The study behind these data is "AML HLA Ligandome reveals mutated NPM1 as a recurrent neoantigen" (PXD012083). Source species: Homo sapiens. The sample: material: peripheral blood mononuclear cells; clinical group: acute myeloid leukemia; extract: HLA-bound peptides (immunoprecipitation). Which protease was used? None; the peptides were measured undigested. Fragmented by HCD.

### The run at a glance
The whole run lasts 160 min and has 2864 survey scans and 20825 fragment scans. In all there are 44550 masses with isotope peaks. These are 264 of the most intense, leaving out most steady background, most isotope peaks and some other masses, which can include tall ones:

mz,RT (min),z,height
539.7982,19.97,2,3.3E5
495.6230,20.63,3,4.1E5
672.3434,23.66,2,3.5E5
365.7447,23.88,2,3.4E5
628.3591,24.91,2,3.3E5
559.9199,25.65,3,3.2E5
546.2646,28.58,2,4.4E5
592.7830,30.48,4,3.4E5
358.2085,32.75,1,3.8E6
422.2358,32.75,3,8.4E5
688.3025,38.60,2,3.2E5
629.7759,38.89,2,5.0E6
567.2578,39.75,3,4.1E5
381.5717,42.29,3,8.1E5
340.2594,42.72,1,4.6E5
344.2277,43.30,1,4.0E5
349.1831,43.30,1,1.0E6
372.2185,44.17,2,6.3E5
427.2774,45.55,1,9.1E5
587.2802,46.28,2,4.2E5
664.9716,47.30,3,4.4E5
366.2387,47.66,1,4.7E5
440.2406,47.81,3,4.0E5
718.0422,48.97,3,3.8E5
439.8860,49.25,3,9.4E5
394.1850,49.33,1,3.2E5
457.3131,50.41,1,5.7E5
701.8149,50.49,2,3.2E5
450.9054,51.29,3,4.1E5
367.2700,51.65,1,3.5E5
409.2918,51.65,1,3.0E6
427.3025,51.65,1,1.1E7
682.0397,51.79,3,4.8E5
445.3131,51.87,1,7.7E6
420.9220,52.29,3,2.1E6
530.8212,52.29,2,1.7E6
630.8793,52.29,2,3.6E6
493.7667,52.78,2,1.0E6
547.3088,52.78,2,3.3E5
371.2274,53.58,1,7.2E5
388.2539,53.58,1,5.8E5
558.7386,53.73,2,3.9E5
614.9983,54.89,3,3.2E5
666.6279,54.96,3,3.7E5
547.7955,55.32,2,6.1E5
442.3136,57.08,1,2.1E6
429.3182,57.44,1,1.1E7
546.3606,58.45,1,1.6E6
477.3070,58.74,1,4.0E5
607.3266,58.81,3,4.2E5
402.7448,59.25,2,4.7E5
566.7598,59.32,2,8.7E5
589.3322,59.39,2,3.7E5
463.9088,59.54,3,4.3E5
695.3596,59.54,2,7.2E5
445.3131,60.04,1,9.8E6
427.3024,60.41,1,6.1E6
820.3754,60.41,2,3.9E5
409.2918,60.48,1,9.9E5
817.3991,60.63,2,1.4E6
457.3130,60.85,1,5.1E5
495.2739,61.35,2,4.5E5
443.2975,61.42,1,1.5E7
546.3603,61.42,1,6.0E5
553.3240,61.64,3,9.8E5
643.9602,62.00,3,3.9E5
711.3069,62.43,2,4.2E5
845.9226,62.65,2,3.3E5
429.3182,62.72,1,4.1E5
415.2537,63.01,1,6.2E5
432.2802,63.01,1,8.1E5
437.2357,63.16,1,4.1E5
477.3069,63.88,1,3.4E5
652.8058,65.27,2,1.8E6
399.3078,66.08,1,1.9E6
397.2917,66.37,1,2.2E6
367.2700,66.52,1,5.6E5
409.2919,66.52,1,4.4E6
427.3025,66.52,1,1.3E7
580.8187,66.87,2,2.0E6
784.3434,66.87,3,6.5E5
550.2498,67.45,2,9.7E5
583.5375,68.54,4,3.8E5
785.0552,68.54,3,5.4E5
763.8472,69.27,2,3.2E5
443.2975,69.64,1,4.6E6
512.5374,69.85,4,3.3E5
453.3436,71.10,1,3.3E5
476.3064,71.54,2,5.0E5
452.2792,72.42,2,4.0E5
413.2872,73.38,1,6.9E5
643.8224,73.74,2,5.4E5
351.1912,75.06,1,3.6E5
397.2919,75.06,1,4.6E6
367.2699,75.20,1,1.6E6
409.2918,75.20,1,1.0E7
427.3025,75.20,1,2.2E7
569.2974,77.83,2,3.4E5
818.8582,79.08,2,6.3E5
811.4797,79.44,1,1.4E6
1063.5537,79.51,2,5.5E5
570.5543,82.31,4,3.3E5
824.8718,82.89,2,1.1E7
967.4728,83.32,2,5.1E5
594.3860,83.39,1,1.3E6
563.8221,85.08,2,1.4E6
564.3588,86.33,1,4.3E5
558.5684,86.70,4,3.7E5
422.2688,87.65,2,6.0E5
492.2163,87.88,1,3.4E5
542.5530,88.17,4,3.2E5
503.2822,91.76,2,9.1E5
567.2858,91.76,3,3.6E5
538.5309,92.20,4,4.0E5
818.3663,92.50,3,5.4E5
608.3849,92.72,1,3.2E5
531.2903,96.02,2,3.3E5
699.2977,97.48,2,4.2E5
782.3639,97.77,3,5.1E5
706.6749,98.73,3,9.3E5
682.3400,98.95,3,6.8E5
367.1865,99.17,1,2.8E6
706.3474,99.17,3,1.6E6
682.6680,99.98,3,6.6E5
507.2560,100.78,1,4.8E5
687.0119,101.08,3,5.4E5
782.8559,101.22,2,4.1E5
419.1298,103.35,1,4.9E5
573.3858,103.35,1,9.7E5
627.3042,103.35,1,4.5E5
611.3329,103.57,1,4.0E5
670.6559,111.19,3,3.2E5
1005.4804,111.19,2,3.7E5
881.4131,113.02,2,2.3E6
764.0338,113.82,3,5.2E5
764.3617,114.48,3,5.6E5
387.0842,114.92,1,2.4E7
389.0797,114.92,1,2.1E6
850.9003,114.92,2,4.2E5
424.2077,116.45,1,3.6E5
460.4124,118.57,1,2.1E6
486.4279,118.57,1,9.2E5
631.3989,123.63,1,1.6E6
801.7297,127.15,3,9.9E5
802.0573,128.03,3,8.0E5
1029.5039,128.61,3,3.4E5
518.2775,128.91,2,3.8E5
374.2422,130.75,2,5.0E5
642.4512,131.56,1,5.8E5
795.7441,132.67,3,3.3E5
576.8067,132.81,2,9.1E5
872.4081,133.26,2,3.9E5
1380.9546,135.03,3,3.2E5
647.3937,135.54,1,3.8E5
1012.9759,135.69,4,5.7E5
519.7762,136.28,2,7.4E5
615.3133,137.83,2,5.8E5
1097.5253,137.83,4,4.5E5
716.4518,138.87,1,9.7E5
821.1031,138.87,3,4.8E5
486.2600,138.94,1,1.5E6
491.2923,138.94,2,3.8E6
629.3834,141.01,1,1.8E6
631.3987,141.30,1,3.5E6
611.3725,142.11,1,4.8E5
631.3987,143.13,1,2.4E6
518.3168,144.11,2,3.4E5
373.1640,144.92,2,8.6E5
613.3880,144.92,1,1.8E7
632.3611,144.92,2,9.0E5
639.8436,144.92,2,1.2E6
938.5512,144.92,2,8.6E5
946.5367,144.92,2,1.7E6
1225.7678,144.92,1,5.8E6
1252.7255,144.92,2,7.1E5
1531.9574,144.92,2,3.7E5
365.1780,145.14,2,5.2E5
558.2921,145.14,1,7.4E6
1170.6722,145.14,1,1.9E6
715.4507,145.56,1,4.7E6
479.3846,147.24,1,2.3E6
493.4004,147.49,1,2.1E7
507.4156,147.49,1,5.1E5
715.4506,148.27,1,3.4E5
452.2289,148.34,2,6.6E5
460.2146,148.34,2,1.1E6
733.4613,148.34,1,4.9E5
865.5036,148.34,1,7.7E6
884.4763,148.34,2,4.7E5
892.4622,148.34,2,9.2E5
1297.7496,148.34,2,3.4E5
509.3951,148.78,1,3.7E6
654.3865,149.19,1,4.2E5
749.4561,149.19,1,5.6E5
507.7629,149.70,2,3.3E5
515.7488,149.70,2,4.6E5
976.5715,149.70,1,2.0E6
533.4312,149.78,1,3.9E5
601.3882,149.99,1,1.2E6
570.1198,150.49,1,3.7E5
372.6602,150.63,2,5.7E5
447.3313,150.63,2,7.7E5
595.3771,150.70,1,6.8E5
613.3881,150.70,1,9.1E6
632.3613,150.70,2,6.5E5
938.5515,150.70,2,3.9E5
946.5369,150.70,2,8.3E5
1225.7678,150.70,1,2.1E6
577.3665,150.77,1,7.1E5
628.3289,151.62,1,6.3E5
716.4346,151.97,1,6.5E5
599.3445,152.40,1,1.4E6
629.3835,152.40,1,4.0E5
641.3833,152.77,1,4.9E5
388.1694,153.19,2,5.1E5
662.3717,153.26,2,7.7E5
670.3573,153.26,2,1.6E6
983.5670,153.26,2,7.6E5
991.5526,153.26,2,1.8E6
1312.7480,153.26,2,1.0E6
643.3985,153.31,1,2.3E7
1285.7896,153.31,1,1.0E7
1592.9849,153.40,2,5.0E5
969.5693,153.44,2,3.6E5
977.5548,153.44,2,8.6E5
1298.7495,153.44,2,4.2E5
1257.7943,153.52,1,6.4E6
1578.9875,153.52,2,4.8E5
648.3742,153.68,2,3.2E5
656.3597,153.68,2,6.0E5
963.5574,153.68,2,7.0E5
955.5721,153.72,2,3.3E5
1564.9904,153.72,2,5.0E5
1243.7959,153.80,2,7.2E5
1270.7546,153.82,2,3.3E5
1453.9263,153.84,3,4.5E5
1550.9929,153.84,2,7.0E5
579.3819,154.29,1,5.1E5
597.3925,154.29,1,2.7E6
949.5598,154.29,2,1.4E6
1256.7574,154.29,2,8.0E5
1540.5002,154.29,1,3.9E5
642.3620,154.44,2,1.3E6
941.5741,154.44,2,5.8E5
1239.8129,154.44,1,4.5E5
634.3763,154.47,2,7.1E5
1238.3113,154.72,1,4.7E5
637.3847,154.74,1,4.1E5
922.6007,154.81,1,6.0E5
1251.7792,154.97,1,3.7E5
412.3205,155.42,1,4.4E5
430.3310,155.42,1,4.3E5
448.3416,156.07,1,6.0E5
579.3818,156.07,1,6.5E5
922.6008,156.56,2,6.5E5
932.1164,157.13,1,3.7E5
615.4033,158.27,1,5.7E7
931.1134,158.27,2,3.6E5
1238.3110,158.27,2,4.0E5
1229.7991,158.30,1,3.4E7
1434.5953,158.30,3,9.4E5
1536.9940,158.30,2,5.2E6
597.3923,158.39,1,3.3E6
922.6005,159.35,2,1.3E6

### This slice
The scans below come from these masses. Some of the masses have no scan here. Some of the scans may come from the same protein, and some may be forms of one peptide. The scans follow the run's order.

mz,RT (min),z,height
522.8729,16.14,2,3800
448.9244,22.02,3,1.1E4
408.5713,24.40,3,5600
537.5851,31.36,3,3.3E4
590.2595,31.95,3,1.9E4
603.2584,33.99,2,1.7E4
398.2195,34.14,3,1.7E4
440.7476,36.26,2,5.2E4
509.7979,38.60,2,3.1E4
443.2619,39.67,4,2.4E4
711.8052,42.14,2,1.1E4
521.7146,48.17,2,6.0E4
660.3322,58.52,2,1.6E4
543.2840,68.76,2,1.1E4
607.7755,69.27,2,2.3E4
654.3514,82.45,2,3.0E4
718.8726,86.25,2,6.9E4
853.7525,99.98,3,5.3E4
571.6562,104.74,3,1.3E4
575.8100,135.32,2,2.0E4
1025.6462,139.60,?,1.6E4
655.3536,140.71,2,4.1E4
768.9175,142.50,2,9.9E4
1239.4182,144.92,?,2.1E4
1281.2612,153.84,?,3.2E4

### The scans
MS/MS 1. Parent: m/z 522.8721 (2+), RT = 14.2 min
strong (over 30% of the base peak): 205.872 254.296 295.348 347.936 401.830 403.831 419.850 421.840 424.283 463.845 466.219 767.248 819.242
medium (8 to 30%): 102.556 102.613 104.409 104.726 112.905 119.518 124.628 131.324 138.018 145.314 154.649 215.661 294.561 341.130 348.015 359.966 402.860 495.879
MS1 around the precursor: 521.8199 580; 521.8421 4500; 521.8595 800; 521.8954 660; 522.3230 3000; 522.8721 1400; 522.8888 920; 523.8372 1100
Ion assignments: none
Suggested sequence: unidentified

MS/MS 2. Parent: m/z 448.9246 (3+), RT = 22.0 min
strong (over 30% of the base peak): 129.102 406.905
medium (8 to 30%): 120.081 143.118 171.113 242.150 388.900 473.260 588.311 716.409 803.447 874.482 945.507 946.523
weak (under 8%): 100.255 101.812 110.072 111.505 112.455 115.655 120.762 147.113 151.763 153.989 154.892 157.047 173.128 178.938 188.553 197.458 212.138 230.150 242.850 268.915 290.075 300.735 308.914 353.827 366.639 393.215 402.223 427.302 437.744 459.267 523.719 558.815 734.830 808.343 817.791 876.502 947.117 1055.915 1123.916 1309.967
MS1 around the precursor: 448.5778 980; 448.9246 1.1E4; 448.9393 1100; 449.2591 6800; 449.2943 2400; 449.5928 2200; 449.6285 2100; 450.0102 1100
Ion assignments: none
Suggested sequence: not identified

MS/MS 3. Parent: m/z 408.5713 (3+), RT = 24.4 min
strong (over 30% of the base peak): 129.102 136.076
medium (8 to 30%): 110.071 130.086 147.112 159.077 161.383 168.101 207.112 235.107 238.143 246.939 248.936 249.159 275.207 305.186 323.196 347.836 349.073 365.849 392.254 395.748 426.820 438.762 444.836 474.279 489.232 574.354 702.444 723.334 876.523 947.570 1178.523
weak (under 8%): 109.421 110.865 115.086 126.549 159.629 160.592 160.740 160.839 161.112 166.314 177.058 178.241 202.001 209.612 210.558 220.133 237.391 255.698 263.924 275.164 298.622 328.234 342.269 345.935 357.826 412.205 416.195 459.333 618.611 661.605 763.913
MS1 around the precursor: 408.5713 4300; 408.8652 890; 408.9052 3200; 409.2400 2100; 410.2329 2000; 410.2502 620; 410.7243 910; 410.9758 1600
Ion assignments: y1 +K 147.11, y2 +K 275.21, y4 +AI 459.33, y5 +D 574.35, y6 +K 702.44, y8 +SS 876.52, y8(2+) 438.76, y9(2+) +A 474.28, y1-H2O 129.10, y1-NH3 130.09, a2 249.16, Y immonium 136.08
Suggested sequence: IYASSKDAIKK (firm)
Protein: Cofilin-1 (CFL1, P23528) (or a close relative)

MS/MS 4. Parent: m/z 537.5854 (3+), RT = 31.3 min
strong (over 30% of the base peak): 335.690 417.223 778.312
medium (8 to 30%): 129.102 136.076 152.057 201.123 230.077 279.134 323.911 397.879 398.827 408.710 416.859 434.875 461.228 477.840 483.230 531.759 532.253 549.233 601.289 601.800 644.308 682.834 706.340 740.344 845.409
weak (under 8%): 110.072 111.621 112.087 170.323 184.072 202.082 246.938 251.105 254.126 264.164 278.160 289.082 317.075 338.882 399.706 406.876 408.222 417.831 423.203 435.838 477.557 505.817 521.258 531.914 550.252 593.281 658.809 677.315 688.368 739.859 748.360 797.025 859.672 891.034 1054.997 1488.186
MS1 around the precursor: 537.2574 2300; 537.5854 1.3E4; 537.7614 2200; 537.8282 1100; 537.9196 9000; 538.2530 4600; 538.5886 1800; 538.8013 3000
Ion assignments: y2 +PY 279.13, y6(2+) 417.22, y8(2+) +ND 531.76, y9(3+) +R 406.88, y10(3+) +Y 461.23, b2 +ND 230.08, b6 778.31, y4-NH3 532.25, y6-NH3(2+) 408.71, y9-NH3(2+) 601.29, y11-NH3(2+) 740.34, b11-H2O(2+) 706.34, a2 202.08, parent-NH3(3+) 531.91, R-NH3 immonium 112.09, Y immonium 136.08
Suggested sequence: NDYRNDQRNRPY (good)
Protein: TATA-binding protein-associated factor 2N (TAF15, Q92804)

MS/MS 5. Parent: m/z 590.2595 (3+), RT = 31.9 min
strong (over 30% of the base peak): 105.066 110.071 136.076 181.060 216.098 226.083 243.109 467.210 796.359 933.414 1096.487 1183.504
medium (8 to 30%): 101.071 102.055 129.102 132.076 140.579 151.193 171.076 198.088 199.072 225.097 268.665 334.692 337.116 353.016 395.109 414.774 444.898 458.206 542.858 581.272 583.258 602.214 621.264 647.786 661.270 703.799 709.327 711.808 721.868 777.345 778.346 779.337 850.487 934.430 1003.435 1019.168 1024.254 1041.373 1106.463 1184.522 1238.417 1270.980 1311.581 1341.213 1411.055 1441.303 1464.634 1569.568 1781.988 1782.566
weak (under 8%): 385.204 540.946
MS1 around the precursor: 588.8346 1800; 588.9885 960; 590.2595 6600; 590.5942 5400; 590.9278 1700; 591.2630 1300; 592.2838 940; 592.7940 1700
Ion assignments: y4 581.27, y5 +Q 709.33, y6 +S 796.36, y7 +H 933.41, y7(2+) 467.21, y8 +Y 1096.49, y9 +S 1183.50, y10 +Q 1311.58, y12(2+) +NQ 777.35, b2 +SQ 216.10, b4 +NQ 458.21, y6-H2O 778.35, y6-NH3 779.34, y9-H2O(2+) 583.26, y10-NH3(2+) 647.79, y11-NH3(2+) 711.81, b2-H2O 198.09, b2-NH3 199.07, int. HS 225.10, int. QN 243.11, Q immonium 101.07, E immonium 102.06, H immonium 110.07, Y immonium 136.08
Suggested sequence: SQNQQSYHSQRENY (firm)
Protein: TATA-binding protein-associated factor 2N (TAF15, Q92804)

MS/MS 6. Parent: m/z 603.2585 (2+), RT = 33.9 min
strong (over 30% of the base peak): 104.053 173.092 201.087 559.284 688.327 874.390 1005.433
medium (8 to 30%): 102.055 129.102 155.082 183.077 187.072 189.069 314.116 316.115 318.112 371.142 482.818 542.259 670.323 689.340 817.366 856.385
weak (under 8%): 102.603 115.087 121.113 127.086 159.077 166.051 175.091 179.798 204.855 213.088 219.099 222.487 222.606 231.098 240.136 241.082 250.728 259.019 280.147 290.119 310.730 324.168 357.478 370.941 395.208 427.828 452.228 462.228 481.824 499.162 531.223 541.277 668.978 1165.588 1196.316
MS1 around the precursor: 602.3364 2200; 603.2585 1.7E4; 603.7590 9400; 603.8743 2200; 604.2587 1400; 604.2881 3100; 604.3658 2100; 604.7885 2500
Ion assignments: y2 +AE 219.10, y4 +SR 462.23, y5 +P 559.28, y5(2+) 280.15, y6 +E 688.33, y7 +E 817.37, y8 +G 874.39, y9 +M 1005.43, b2 +EA 201.09, y5-H2O 541.28, y5-NH3 542.26, y6-H2O 670.32, y8-H2O 856.39, b2-H2O 183.08, b3-H2O 314.12, b4-H2O 371.14, a1 102.06, a2 173.09, int. GE-CO 159.08, int. GE 187.07, int. MG 189.07, int. GEE 316.12, int. MGE 318.11, M immonium 104.05
Suggested sequence: EAMGEEPSRAE (firm)
Protein: Intercellular adhesion molecule 3 (ICAM3, P32942)

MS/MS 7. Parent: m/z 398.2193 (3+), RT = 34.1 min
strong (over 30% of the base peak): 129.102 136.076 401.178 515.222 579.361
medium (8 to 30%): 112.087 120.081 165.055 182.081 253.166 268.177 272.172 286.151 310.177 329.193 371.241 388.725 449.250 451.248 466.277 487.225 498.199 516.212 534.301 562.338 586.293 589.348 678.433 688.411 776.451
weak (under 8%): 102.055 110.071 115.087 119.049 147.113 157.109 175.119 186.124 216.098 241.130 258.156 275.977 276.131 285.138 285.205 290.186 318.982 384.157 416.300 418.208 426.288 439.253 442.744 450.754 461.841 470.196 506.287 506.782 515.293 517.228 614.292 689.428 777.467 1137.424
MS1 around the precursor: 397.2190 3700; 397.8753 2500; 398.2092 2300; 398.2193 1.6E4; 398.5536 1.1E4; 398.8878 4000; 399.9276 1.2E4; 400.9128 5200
Ion assignments: y1 +Y 182.08, y2 +K 310.18, y3 +R 466.28, y4 +I 579.36, y4(2+) 290.19, y5 +V 678.43, b2 +RE 286.15, b3 +D 401.18, b4 +N 515.22, b5 +V 614.29, b8(2+) +IRK 506.29, y3-NH3 449.25, y4-NH3 562.34, b3-NH3 384.16, b4-NH3 498.20, a2 258.16, a4 487.23, a5 586.29, int. RK 285.21, E immonium 102.06, R-NH3 immonium 112.09, Y immonium 136.08
Suggested sequence: REDNVIRKY (firm)
Protein: Integrin alpha-6 (ITGA6, P23229)

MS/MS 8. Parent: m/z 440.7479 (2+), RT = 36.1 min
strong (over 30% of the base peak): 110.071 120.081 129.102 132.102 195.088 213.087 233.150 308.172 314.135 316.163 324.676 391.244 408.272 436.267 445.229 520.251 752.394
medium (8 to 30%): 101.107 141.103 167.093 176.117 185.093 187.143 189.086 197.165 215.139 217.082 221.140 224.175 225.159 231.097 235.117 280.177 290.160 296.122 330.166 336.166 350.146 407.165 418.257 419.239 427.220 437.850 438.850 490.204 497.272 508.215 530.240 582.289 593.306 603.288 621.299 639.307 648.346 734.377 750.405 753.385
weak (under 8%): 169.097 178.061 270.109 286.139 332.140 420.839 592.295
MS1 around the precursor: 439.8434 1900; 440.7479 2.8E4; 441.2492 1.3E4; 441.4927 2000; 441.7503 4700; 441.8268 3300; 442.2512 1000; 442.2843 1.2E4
Ion assignments: y1 +L 132.10, y2 +T 233.15, y4 +PD 445.23, y5 +H 582.29, y6 +G 639.31, y7 +L 752.39, b4 436.27, b6 +PD 648.35, b6(2+) 324.68, y2-H2O 215.14, y3-H2O 330.17, y4-H2O 427.22, y6-H2O 621.30, y7-H2O 734.38, b2-H2O 224.18, b2-NH3 225.16, b4-H2O 418.26, b4-NH3 419.24, b6-NH3(2+) 316.16, a1 101.11, a4 408.27, int. PDT-H2O 296.12, int. LGH 308.17, int. PDT 314.14, int. HPD 350.15, int. GHPD 407.17, H immonium 110.07
Suggested sequence: KLGHPDTL (firm)
Protein: Protein S100-A9 (S100A9, P06702)

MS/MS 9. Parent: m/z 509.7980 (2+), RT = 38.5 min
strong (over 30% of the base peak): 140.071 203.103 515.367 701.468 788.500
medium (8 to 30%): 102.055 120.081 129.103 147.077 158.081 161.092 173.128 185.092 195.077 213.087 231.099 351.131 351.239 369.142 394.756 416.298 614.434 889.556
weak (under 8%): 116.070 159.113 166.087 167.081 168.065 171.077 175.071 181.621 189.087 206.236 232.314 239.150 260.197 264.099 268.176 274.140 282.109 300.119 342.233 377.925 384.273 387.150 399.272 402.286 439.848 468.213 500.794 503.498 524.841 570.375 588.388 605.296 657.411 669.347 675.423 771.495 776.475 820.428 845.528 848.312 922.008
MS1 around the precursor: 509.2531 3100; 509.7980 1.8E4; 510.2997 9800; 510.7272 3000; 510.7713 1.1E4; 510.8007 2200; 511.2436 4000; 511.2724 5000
Ion assignments: y2 +KI 260.20, y3 +R 416.30, y4 +V 515.37, y5 +V 614.43, y6 +S 701.47, y6(2+) 351.24, y7 +S 788.50, y7(2+) 394.76, y8 +T 889.56, b2 +ET 231.10, y3-NH3 399.27, y6-H2O(2+) 342.23, b2-H2O 213.09, b3-H2O 300.12, b4-H2O 387.15, a1 102.06, a2 203.10, parent-H2O(2+) 500.79, int. SS-CO 147.08, int. TS-CO 161.09, int. TS-H2O 171.08, int. SS 175.07, int. TS 189.09, int. SSV 274.14, int. VRK 384.27
Suggested sequence: ETSSVVRKI (firm)
Protein: Nucleoporin NUP188 (NUP188, Q5SRE5)

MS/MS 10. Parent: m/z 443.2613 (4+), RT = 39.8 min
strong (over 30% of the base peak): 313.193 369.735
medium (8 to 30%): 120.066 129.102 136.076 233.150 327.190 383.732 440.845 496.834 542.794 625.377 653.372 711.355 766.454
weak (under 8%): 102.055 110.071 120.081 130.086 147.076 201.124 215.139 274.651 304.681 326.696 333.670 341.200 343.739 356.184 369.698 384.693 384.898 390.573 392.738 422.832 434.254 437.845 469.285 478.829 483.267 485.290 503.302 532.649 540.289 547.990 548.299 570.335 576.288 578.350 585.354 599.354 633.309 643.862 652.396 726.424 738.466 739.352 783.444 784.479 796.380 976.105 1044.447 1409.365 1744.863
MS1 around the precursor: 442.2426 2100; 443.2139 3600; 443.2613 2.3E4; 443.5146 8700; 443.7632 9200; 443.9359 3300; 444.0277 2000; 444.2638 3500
Ion assignments: y4 469.29, y5 +R 625.38, y5(2+) 313.19, y6 +L 738.47, y6(2+) 369.74, b6(2+) 326.70, y2-H2O 201.12, y5-NH3(2+) 304.68, a1 102.06, a2 215.14, H immonium 110.07
Suggested sequence: ELVGPRSHRLRLHSL (fair) / KKDARSFKLRAGKHQ (speculative)
Another sequence also explains some of the peaks.
Protein: Immunoglobulin superfamily member 8 (IGSF8, Q969P0), if the peptide is right

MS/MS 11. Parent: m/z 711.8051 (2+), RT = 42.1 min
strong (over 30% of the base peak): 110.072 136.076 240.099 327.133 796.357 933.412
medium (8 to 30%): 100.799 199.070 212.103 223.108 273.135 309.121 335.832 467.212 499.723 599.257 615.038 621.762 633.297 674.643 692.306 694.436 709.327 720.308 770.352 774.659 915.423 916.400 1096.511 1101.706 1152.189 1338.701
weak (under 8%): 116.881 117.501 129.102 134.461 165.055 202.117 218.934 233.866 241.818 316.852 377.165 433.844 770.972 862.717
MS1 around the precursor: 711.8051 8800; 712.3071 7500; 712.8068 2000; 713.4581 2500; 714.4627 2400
Compared with scan 5, the neutral mass is about 346.16 Da lighter. The peaks in common include that scan's y5, y6, y7 and y7(2+).
Ion assignments: y5 709.33, y6 +S 796.36, y7 +H 933.41, y7(2+) 467.21, b2 +(pyro)-QQ 240.10, b3 +S 327.13, b8(2+) 499.72, y5-NH3 692.31, y7-H2O 915.42, y7-NH3 916.40, b3-H2O 309.12, a2 212.10, H immonium 110.07, Y immonium 136.08
Suggested sequence: (pyro)-QQSYHSQRENY (firm)
Protein: TATA-binding protein-associated factor 2N (TAF15, Q92804)

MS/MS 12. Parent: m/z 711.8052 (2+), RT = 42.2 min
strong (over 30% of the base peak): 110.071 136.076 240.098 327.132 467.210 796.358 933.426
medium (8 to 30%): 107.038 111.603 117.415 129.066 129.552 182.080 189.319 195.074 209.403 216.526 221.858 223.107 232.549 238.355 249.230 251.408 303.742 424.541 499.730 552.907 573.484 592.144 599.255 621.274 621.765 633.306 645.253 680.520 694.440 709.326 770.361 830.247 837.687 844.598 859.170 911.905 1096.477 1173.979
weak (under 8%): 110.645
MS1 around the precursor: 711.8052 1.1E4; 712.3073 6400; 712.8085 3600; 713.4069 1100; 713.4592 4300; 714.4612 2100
The same precursor as scan 11 and at about the same time. The peaks in common include scan 11's b2, b3, b8(2+), y5, y6, y7 and y7(2+).
Ion assignments: y1 +Y 182.08, y5 709.33, y6 +S 796.36, y7 +H 933.43, y7(2+) 467.21, y8 +Y 1096.48, b2 +(pyro)-QQ 240.10, b3 +S 327.13, b8(2+) 499.73, b10(2+) +EN 621.27, H immonium 110.07, Y immonium 136.08
Suggested sequence: (pyro)-QQSYHSQRENY (firm)
Protein: TATA-binding protein-associated factor 2N (TAF15, Q92804)

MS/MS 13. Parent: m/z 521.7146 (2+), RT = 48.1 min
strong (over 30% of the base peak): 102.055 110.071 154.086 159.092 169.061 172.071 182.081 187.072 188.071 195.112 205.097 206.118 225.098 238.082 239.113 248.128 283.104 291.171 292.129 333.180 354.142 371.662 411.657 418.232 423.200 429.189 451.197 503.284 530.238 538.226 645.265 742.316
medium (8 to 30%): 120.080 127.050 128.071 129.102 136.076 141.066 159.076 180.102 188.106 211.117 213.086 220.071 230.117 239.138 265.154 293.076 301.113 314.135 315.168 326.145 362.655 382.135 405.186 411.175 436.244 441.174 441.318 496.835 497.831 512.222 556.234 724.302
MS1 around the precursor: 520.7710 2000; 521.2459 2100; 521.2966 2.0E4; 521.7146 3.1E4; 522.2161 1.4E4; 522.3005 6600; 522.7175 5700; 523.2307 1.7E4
Ion assignments: y1 +W 205.10, y2 +S 292.13, y3 +H 429.19, y4 +T 530.24, y5 +D 645.27, y6 +P 742.32, y6(2+) 371.66, b2 +EG 187.07, b3 +N 301.11, y3-H2O 411.18, y4-H2O 512.22, y5-H2O(2+) 314.14, y6-H2O 724.30, y6-H2O(2+) 362.66, b2-H2O 169.06, b3-H2O 283.10, a1 102.06, a2 159.08, int. THS 326.15, int. DTH 354.14, int. DTHS 441.17, int. PDTH 451.20, int. PDTHS 538.23, H immonium 110.07, W immonium 159.09
Suggested sequence: EGNPDTHSW (firm)
Protein: Ubiquitin-associated protein 2-like (UBAP2L, Q14157)

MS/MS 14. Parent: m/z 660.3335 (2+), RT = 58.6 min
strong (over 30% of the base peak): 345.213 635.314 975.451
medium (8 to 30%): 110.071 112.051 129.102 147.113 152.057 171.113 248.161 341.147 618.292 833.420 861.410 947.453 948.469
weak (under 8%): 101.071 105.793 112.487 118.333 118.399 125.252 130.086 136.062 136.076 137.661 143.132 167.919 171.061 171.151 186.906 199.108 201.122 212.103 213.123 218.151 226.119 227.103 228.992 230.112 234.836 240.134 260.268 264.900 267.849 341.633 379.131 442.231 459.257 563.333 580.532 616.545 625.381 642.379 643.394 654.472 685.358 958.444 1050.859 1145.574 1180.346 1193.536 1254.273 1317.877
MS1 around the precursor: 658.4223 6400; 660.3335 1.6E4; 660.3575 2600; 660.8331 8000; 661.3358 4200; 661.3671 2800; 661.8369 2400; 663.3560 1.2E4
Ion assignments: y1 +K 147.11, y2 +T 248.16, y3 +P 345.21, y4 +N 459.26, y6 +PE 685.36, b5 635.31, b7 +PE 861.41, b8 +N 975.45, y1-H2O 129.10, y1-NH3 130.09, y4-NH3 442.23, b5-NH3 618.29, a7 833.42, a8 947.45, int. PT-CO 171.11, int. PT 199.11, int. SL 201.12, int. NP 212.10, int. PE 227.10, int. PEN 341.15, Y immonium 136.08
Suggested sequence: RYSLDPENPTK (firm)
Protein: Large ribosomal subunit protein uL22 (RPL17, P18621)

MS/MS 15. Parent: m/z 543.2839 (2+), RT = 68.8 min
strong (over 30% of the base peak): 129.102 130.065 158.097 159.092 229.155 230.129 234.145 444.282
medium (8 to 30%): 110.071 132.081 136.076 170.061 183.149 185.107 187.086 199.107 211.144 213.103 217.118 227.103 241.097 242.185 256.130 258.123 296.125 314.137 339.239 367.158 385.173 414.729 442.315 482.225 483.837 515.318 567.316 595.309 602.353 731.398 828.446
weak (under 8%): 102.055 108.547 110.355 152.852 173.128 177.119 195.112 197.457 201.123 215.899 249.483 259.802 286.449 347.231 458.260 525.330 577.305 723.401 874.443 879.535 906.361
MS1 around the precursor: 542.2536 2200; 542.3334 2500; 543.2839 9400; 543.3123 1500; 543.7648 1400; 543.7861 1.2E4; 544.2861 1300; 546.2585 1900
Ion assignments: y2 +KS 234.15, y3 +L 347.23, y4 +P 444.28, y5 +A 515.32, y6 +S 602.35, y7 +E 731.40, y8 +P 828.45, y8(2+) 414.73, b2 +WA 258.12, y2-NH3 217.12, a2 230.13, int. SAP 256.13, int. PES-H2O 296.13, int. PES 314.14, int. PLK 339.24, int. APES 385.17, int. PESAP 482.23, int. PESAPL 595.31, E immonium 102.06, W immonium 159.09
Suggested sequence: WAPESAPLKS (firm)
Protein: Cofilin-1 (CFL1, P23528) (or a close relative)

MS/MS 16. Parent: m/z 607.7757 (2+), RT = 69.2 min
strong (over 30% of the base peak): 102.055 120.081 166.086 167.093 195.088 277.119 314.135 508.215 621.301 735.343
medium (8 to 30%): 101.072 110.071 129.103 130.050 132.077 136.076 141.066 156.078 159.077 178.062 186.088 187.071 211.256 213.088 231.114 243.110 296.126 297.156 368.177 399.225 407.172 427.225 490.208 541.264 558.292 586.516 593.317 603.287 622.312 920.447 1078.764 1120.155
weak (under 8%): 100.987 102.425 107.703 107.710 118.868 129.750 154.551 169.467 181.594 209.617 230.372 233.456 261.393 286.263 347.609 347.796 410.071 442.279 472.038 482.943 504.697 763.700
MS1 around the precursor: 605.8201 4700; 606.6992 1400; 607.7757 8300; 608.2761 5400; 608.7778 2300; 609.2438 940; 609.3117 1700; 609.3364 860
Ion assignments: y1 +F 166.09, b2 +GH 195.09, b4 +PD 407.17, b5 +T 508.22, b6 +L 621.30, b7 +N 735.34, b7(2+) 368.18, y2-H2O 277.12, b5-H2O 490.21, b6-H2O 603.29, a2 167.09, int. GE-CO 159.08, int. QG 186.09, int. GE 187.07, int. PD 213.09, int. NQ 243.11, int. PDT-H2O 296.13, int. PDT 314.14, int. PDTLN 541.26, Q immonium 101.07, E immonium 102.06, H immonium 110.07, F immonium 120.08
Suggested sequence: GHPDTLNQGEF (firm)
Protein: Protein S100-A9 (S100A9, P06702)

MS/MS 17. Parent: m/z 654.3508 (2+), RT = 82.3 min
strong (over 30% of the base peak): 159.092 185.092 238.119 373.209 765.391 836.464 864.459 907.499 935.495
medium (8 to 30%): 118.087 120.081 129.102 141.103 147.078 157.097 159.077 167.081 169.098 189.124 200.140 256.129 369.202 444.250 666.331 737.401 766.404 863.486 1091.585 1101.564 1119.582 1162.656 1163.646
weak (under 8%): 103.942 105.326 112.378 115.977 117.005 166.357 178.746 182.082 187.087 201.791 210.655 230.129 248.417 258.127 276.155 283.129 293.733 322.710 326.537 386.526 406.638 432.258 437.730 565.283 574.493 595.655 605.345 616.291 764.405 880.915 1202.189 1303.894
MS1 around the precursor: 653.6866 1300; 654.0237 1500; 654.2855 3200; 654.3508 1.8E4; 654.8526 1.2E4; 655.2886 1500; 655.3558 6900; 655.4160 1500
Ion assignments: y1 +V 118.09, y2 +A 189.12, y3 +S 276.16, y4 +P 373.21, y5 +A 444.25, b6 666.33, b7 +V 765.39, b8 +V 864.46, b9 +A 935.50, b11 +PS 1119.58, b11-H2O 1101.56, a2 147.08, a7 737.40, a8 836.46, a9 907.50, a11 1091.59, int. APS-H2O 238.12, int. APS 256.13, F immonium 120.08
Suggested sequence: SSFSRTVVAPSAV (firm)
Protein: NADH dehydrogenase [ubiquinone] 1 beta subcomplex subunit 11, mitochondrial (NDUFB11, Q9NX14)

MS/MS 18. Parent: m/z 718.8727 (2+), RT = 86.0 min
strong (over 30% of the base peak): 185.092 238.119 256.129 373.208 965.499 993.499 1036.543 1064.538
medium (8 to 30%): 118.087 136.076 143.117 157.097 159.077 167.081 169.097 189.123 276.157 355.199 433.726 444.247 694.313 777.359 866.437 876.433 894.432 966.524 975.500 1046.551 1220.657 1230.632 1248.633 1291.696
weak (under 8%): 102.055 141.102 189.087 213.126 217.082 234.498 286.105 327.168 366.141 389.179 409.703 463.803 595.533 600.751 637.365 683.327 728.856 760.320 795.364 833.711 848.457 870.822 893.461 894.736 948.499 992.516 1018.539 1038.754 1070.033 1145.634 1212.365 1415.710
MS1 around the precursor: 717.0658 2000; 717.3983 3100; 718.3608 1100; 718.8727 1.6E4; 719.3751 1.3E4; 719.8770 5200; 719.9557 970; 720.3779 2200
Compared with scan 17, the neutral mass is about 129.04 Da heavier. The peaks in common include scan 17's y1, y2, y3, y4 and y5. Shifted by that mass: scan 17's b6 to 795.36 (b7 here), b7 to 894.43 (b8 here), b8 to 993.50 (b9 here), b9 to 1064.54 (b10 here), b11 to 1248.63 (b12 here).
Ion assignments: y1 +V 118.09, y2 +A 189.12, y3 +S 276.16, y4 +P 373.21, y5 +A 444.25, y12 1220.66, b2 +ES 217.08, b6 694.31, b7 +T 795.36, b8 +V 894.43, b9 +V 993.50, b10 +A 1064.54, b12 +PS 1248.63, y4-H2O 355.20, b3-H2O 286.11, b7-H2O 777.36, b7-H2O(2+) 389.18, b8-H2O 876.43, b9-H2O 975.50, a1 102.06, a2 189.09, a8 866.44, a9 965.50, a10 1036.54, int. AP-CO 141.10, int. PS-CO 157.10, int. SA 159.08, int. PS-H2O 167.08, int. AP 169.10, int. PS 185.09, int. APS-H2O 238.12, int. APS 256.13, int. APSA 327.17
Suggested sequence: ESSFSRTVVAPSAV (firm)
Protein: NADH dehydrogenase [ubiquinone] 1 beta subcomplex subunit 11, mitochondrial (NDUFB11, Q9NX14)

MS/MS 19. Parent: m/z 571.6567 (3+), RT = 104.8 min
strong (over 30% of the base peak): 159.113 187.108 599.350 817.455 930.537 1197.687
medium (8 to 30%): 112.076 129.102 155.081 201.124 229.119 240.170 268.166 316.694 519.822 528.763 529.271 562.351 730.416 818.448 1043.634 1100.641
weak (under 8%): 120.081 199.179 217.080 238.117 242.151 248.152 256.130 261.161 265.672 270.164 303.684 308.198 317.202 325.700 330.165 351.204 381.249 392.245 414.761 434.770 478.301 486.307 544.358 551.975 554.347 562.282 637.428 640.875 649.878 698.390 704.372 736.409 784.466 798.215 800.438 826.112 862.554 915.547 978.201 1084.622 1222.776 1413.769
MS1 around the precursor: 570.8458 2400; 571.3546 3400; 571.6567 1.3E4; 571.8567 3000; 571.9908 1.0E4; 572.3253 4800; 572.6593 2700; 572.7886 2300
Ion assignments: y4 544.36, y6 +GE 730.42, y7 +S 817.46, y8 +L 930.54, y9 +I 1043.63, y10 +G 1100.64, y11 +P 1197.69, y11(2+) 599.35, y12(2+) +T 649.88, y13 +D 1413.77, b2 +SV 187.11, y7-NH3 800.44, y12-H2O(2+) 640.88, y13-H2O(2+) 698.39, b14-H2O(2+) 704.37, a2 159.11, int. PG 155.08, int. LS 201.12, int. ID 229.12, int. TPG-H2O 238.12, int. TPG 256.13, int. PGI 268.17, int. IDT 330.17, int. PGIL 381.25
Suggested sequence: SVIDTPGILSGEKQRI (firm)
Protein: EH domain-containing protein 3 (EHD3, Q9NZN3)

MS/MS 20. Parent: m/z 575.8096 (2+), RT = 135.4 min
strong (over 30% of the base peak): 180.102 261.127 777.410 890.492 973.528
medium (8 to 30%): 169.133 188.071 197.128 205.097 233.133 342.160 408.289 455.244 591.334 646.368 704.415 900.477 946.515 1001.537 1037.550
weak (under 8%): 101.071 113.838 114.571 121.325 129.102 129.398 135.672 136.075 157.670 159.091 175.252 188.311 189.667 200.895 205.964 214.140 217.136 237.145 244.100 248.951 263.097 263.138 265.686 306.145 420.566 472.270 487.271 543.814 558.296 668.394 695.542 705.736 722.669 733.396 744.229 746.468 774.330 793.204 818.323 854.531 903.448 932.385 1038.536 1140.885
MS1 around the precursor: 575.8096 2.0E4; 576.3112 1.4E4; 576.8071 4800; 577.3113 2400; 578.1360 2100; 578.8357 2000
Ion assignments: y1 +W 205.10, y2 +T 306.15, y5 +ARL 646.37, y6 +M 777.41, y7 +L 890.49, b2 +IM(ox) 261.13, b8 946.52, y8-CH4SO 973.53, b2-CH4SO 197.13, b6-CH4SO 668.39, a2 233.13, parent-CH4SO(2+) 543.81, int. LMAR 472.27, W immonium 159.09
Suggested sequence: IM(ox)LMARLTW (firm)
Protein: Protein S100-A9 (S100A9, P06702)

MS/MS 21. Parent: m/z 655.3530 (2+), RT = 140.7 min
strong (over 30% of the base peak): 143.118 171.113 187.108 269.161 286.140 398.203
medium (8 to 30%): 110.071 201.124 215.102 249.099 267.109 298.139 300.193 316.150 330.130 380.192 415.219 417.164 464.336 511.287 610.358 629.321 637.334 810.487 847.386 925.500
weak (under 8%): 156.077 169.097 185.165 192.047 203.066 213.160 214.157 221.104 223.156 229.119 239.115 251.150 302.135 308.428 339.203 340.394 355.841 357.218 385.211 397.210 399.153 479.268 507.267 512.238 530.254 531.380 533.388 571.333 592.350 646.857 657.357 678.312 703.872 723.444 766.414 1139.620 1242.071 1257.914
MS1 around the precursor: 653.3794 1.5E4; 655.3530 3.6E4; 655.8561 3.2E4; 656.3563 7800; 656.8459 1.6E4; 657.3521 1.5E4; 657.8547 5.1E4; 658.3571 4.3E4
Ion assignments: y2 +HI 269.16, y3 +E 398.20, y4 +I 511.29, y5 +V 610.36, y6 +L 723.44, y8 +DS 925.50, b2 +GL 171.11, b3 +D 286.14, b4 +V 385.21, y2-H2O 251.15, y3-H2O 380.19, y5-H2O 592.35, a2 143.12, int. LV-CO 185.17, int. DV-CO 187.11, int. SL 201.12, int. DS 203.07, int. LV 213.16, int. DV 215.10, int. LD 229.12, int. EH-CO 239.12, int. EH-H2O 249.10, int. EH 267.11, int. DSL-H2O 298.14, int. SLV 300.19, int. VDS 302.14, int. DSL 316.15, int. DVD 330.13, int. VDSL 415.22, int. DVDS 417.16, H immonium 110.07
Suggested sequence: GLDVDSLVIEHI (firm)
Protein: Large ribosomal subunit protein uL22 (RPL17, P18621)

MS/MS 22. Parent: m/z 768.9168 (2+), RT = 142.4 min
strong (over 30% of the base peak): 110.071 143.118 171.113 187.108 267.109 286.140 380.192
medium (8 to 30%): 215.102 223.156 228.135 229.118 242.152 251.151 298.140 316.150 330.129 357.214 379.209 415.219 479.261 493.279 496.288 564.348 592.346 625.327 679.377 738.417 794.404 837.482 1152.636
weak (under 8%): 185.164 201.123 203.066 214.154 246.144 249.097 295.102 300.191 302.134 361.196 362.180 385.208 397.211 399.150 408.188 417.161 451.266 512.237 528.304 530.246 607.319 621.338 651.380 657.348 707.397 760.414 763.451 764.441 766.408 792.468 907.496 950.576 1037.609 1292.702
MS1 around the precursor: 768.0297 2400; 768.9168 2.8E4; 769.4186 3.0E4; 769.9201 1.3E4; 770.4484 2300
Against scan 21, the neutral mass is about 227.13 Da heavier. Recurring here: scan 21's b2, b3 and b4. Moved by the same mass: that scan's y2 to 496.29 (y4 here), y3 to 625.33 (y5 here), y4 to 738.42 (y6 here), y5 to 837.48 (y7 here), y6 to 950.58 (y8 here).
Ion assignments: y2 +QV 246.14, y4 +HI 496.29, y5 +E 625.33, y6 +I 738.42, y7 +V 837.48, y8 +L 950.58, y9 +S 1037.61, y10 +D 1152.64, b2 +GL 171.11, b3 +D 286.14, b4 +V 385.21, y2-H2O 228.14, y2-NH3 229.12, y4-NH3 479.26, y5-H2O 607.32, a2 143.12, a4 357.21, parent-NH3(2+) 760.41, int. DV-CO 187.11, int. SL 201.12, int. DS 203.07, int. IQ-CO 214.15, int. DV 215.10, int. HI-CO 223.16, int. IQ 242.15, int. EH-H2O 249.10, int. HI 251.15, int. EH 267.11, int. DSL-H2O 298.14, int. SLV 300.19, int. VDS 302.13, int. DSL 316.15, int. DVD 330.13, int. IEH-H2O 362.18, int. HIQ 379.21, int. IEH 380.19, int. VDSL 415.22, int. DVDS 417.16, int. IEHI 493.28, H immonium 110.07
Suggested sequence: GLDVDSLVIEHIQV (firm)
Protein: Large ribosomal subunit protein uL22 (RPL17, P18621)

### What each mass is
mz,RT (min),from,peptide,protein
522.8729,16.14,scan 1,unassigned,-
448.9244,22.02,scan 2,unassigned,-
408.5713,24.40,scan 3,IYASSKDAIKK,CFL1 (or a close relative)
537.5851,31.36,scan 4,NDYRNDQRNRPY,TAF15
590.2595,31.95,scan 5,SQNQQSYHSQRENY,TAF15
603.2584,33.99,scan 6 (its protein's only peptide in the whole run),EAMGEEPSRAE,ICAM3 (rests on one peptide)
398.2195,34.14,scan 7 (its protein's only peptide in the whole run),REDNVIRKY,ITGA6 (rests on one peptide)
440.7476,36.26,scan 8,KLGHPDTL,S100A9
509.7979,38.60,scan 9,ETSSVVRKI,NUP188
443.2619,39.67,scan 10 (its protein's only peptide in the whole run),ELVGPRSHRLRLHSL (uncertain),"IGSF8, if the peptide is right (rests on one peptide)"
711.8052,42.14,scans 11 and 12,(pyro)-QQSYHSQRENY,TAF15
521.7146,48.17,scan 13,EGNPDTHSW,UBAP2L
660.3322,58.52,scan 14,RYSLDPENPTK,RPL17
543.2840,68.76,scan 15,WAPESAPLKS,CFL1 (or a close relative)
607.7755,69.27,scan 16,GHPDTLNQGEF,S100A9
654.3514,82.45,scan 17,SSFSRTVVAPSAV,NDUFB11
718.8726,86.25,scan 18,ESSFSRTVVAPSAV,NDUFB11
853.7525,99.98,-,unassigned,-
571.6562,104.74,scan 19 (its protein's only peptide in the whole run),SVIDTPGILSGEKQRI,EHD3 (rests on one peptide)
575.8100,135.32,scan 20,IM(ox)LMARLTW,S100A9
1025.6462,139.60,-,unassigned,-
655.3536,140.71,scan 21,GLDVDSLVIEHI,RPL17
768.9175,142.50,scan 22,GLDVDSLVIEHIQV,RPL17
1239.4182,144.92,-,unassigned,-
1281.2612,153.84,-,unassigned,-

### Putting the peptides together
- Scans 3 and 15: 2 peptides of Cofilin-1 (CFL1, P23528). These scans cover residues 104-113 and 116-126 of its 166 residues. Each could also come from a close relative.
- Scans 4, 5, 11 and 12: 3 peptides of TATA-binding protein-associated factor 2N (TAF15, Q92804). These scans cover residues 143-156 and 581-592 of its 592 residues.
- Scans 8, 16 and 20: 3 peptides of Protein S100-A9 (S100A9, P06702). These scans cover residues 25-37 and 80-88 of its 114 residues.
- Scans 14, 21 and 22: 3 peptides of Large ribosomal subunit protein uL22 (RPL17, P18621). These scans cover residues 3-13 and 106-119 of its 184 residues.
- Scans 17 and 18: 2 peptides of NADH dehydrogenase [ubiquinone] 1 beta subcomplex subunit 11, mitochondrial (NDUFB11, Q9NX14). These scans cover residues 30-43 of its 153 residues.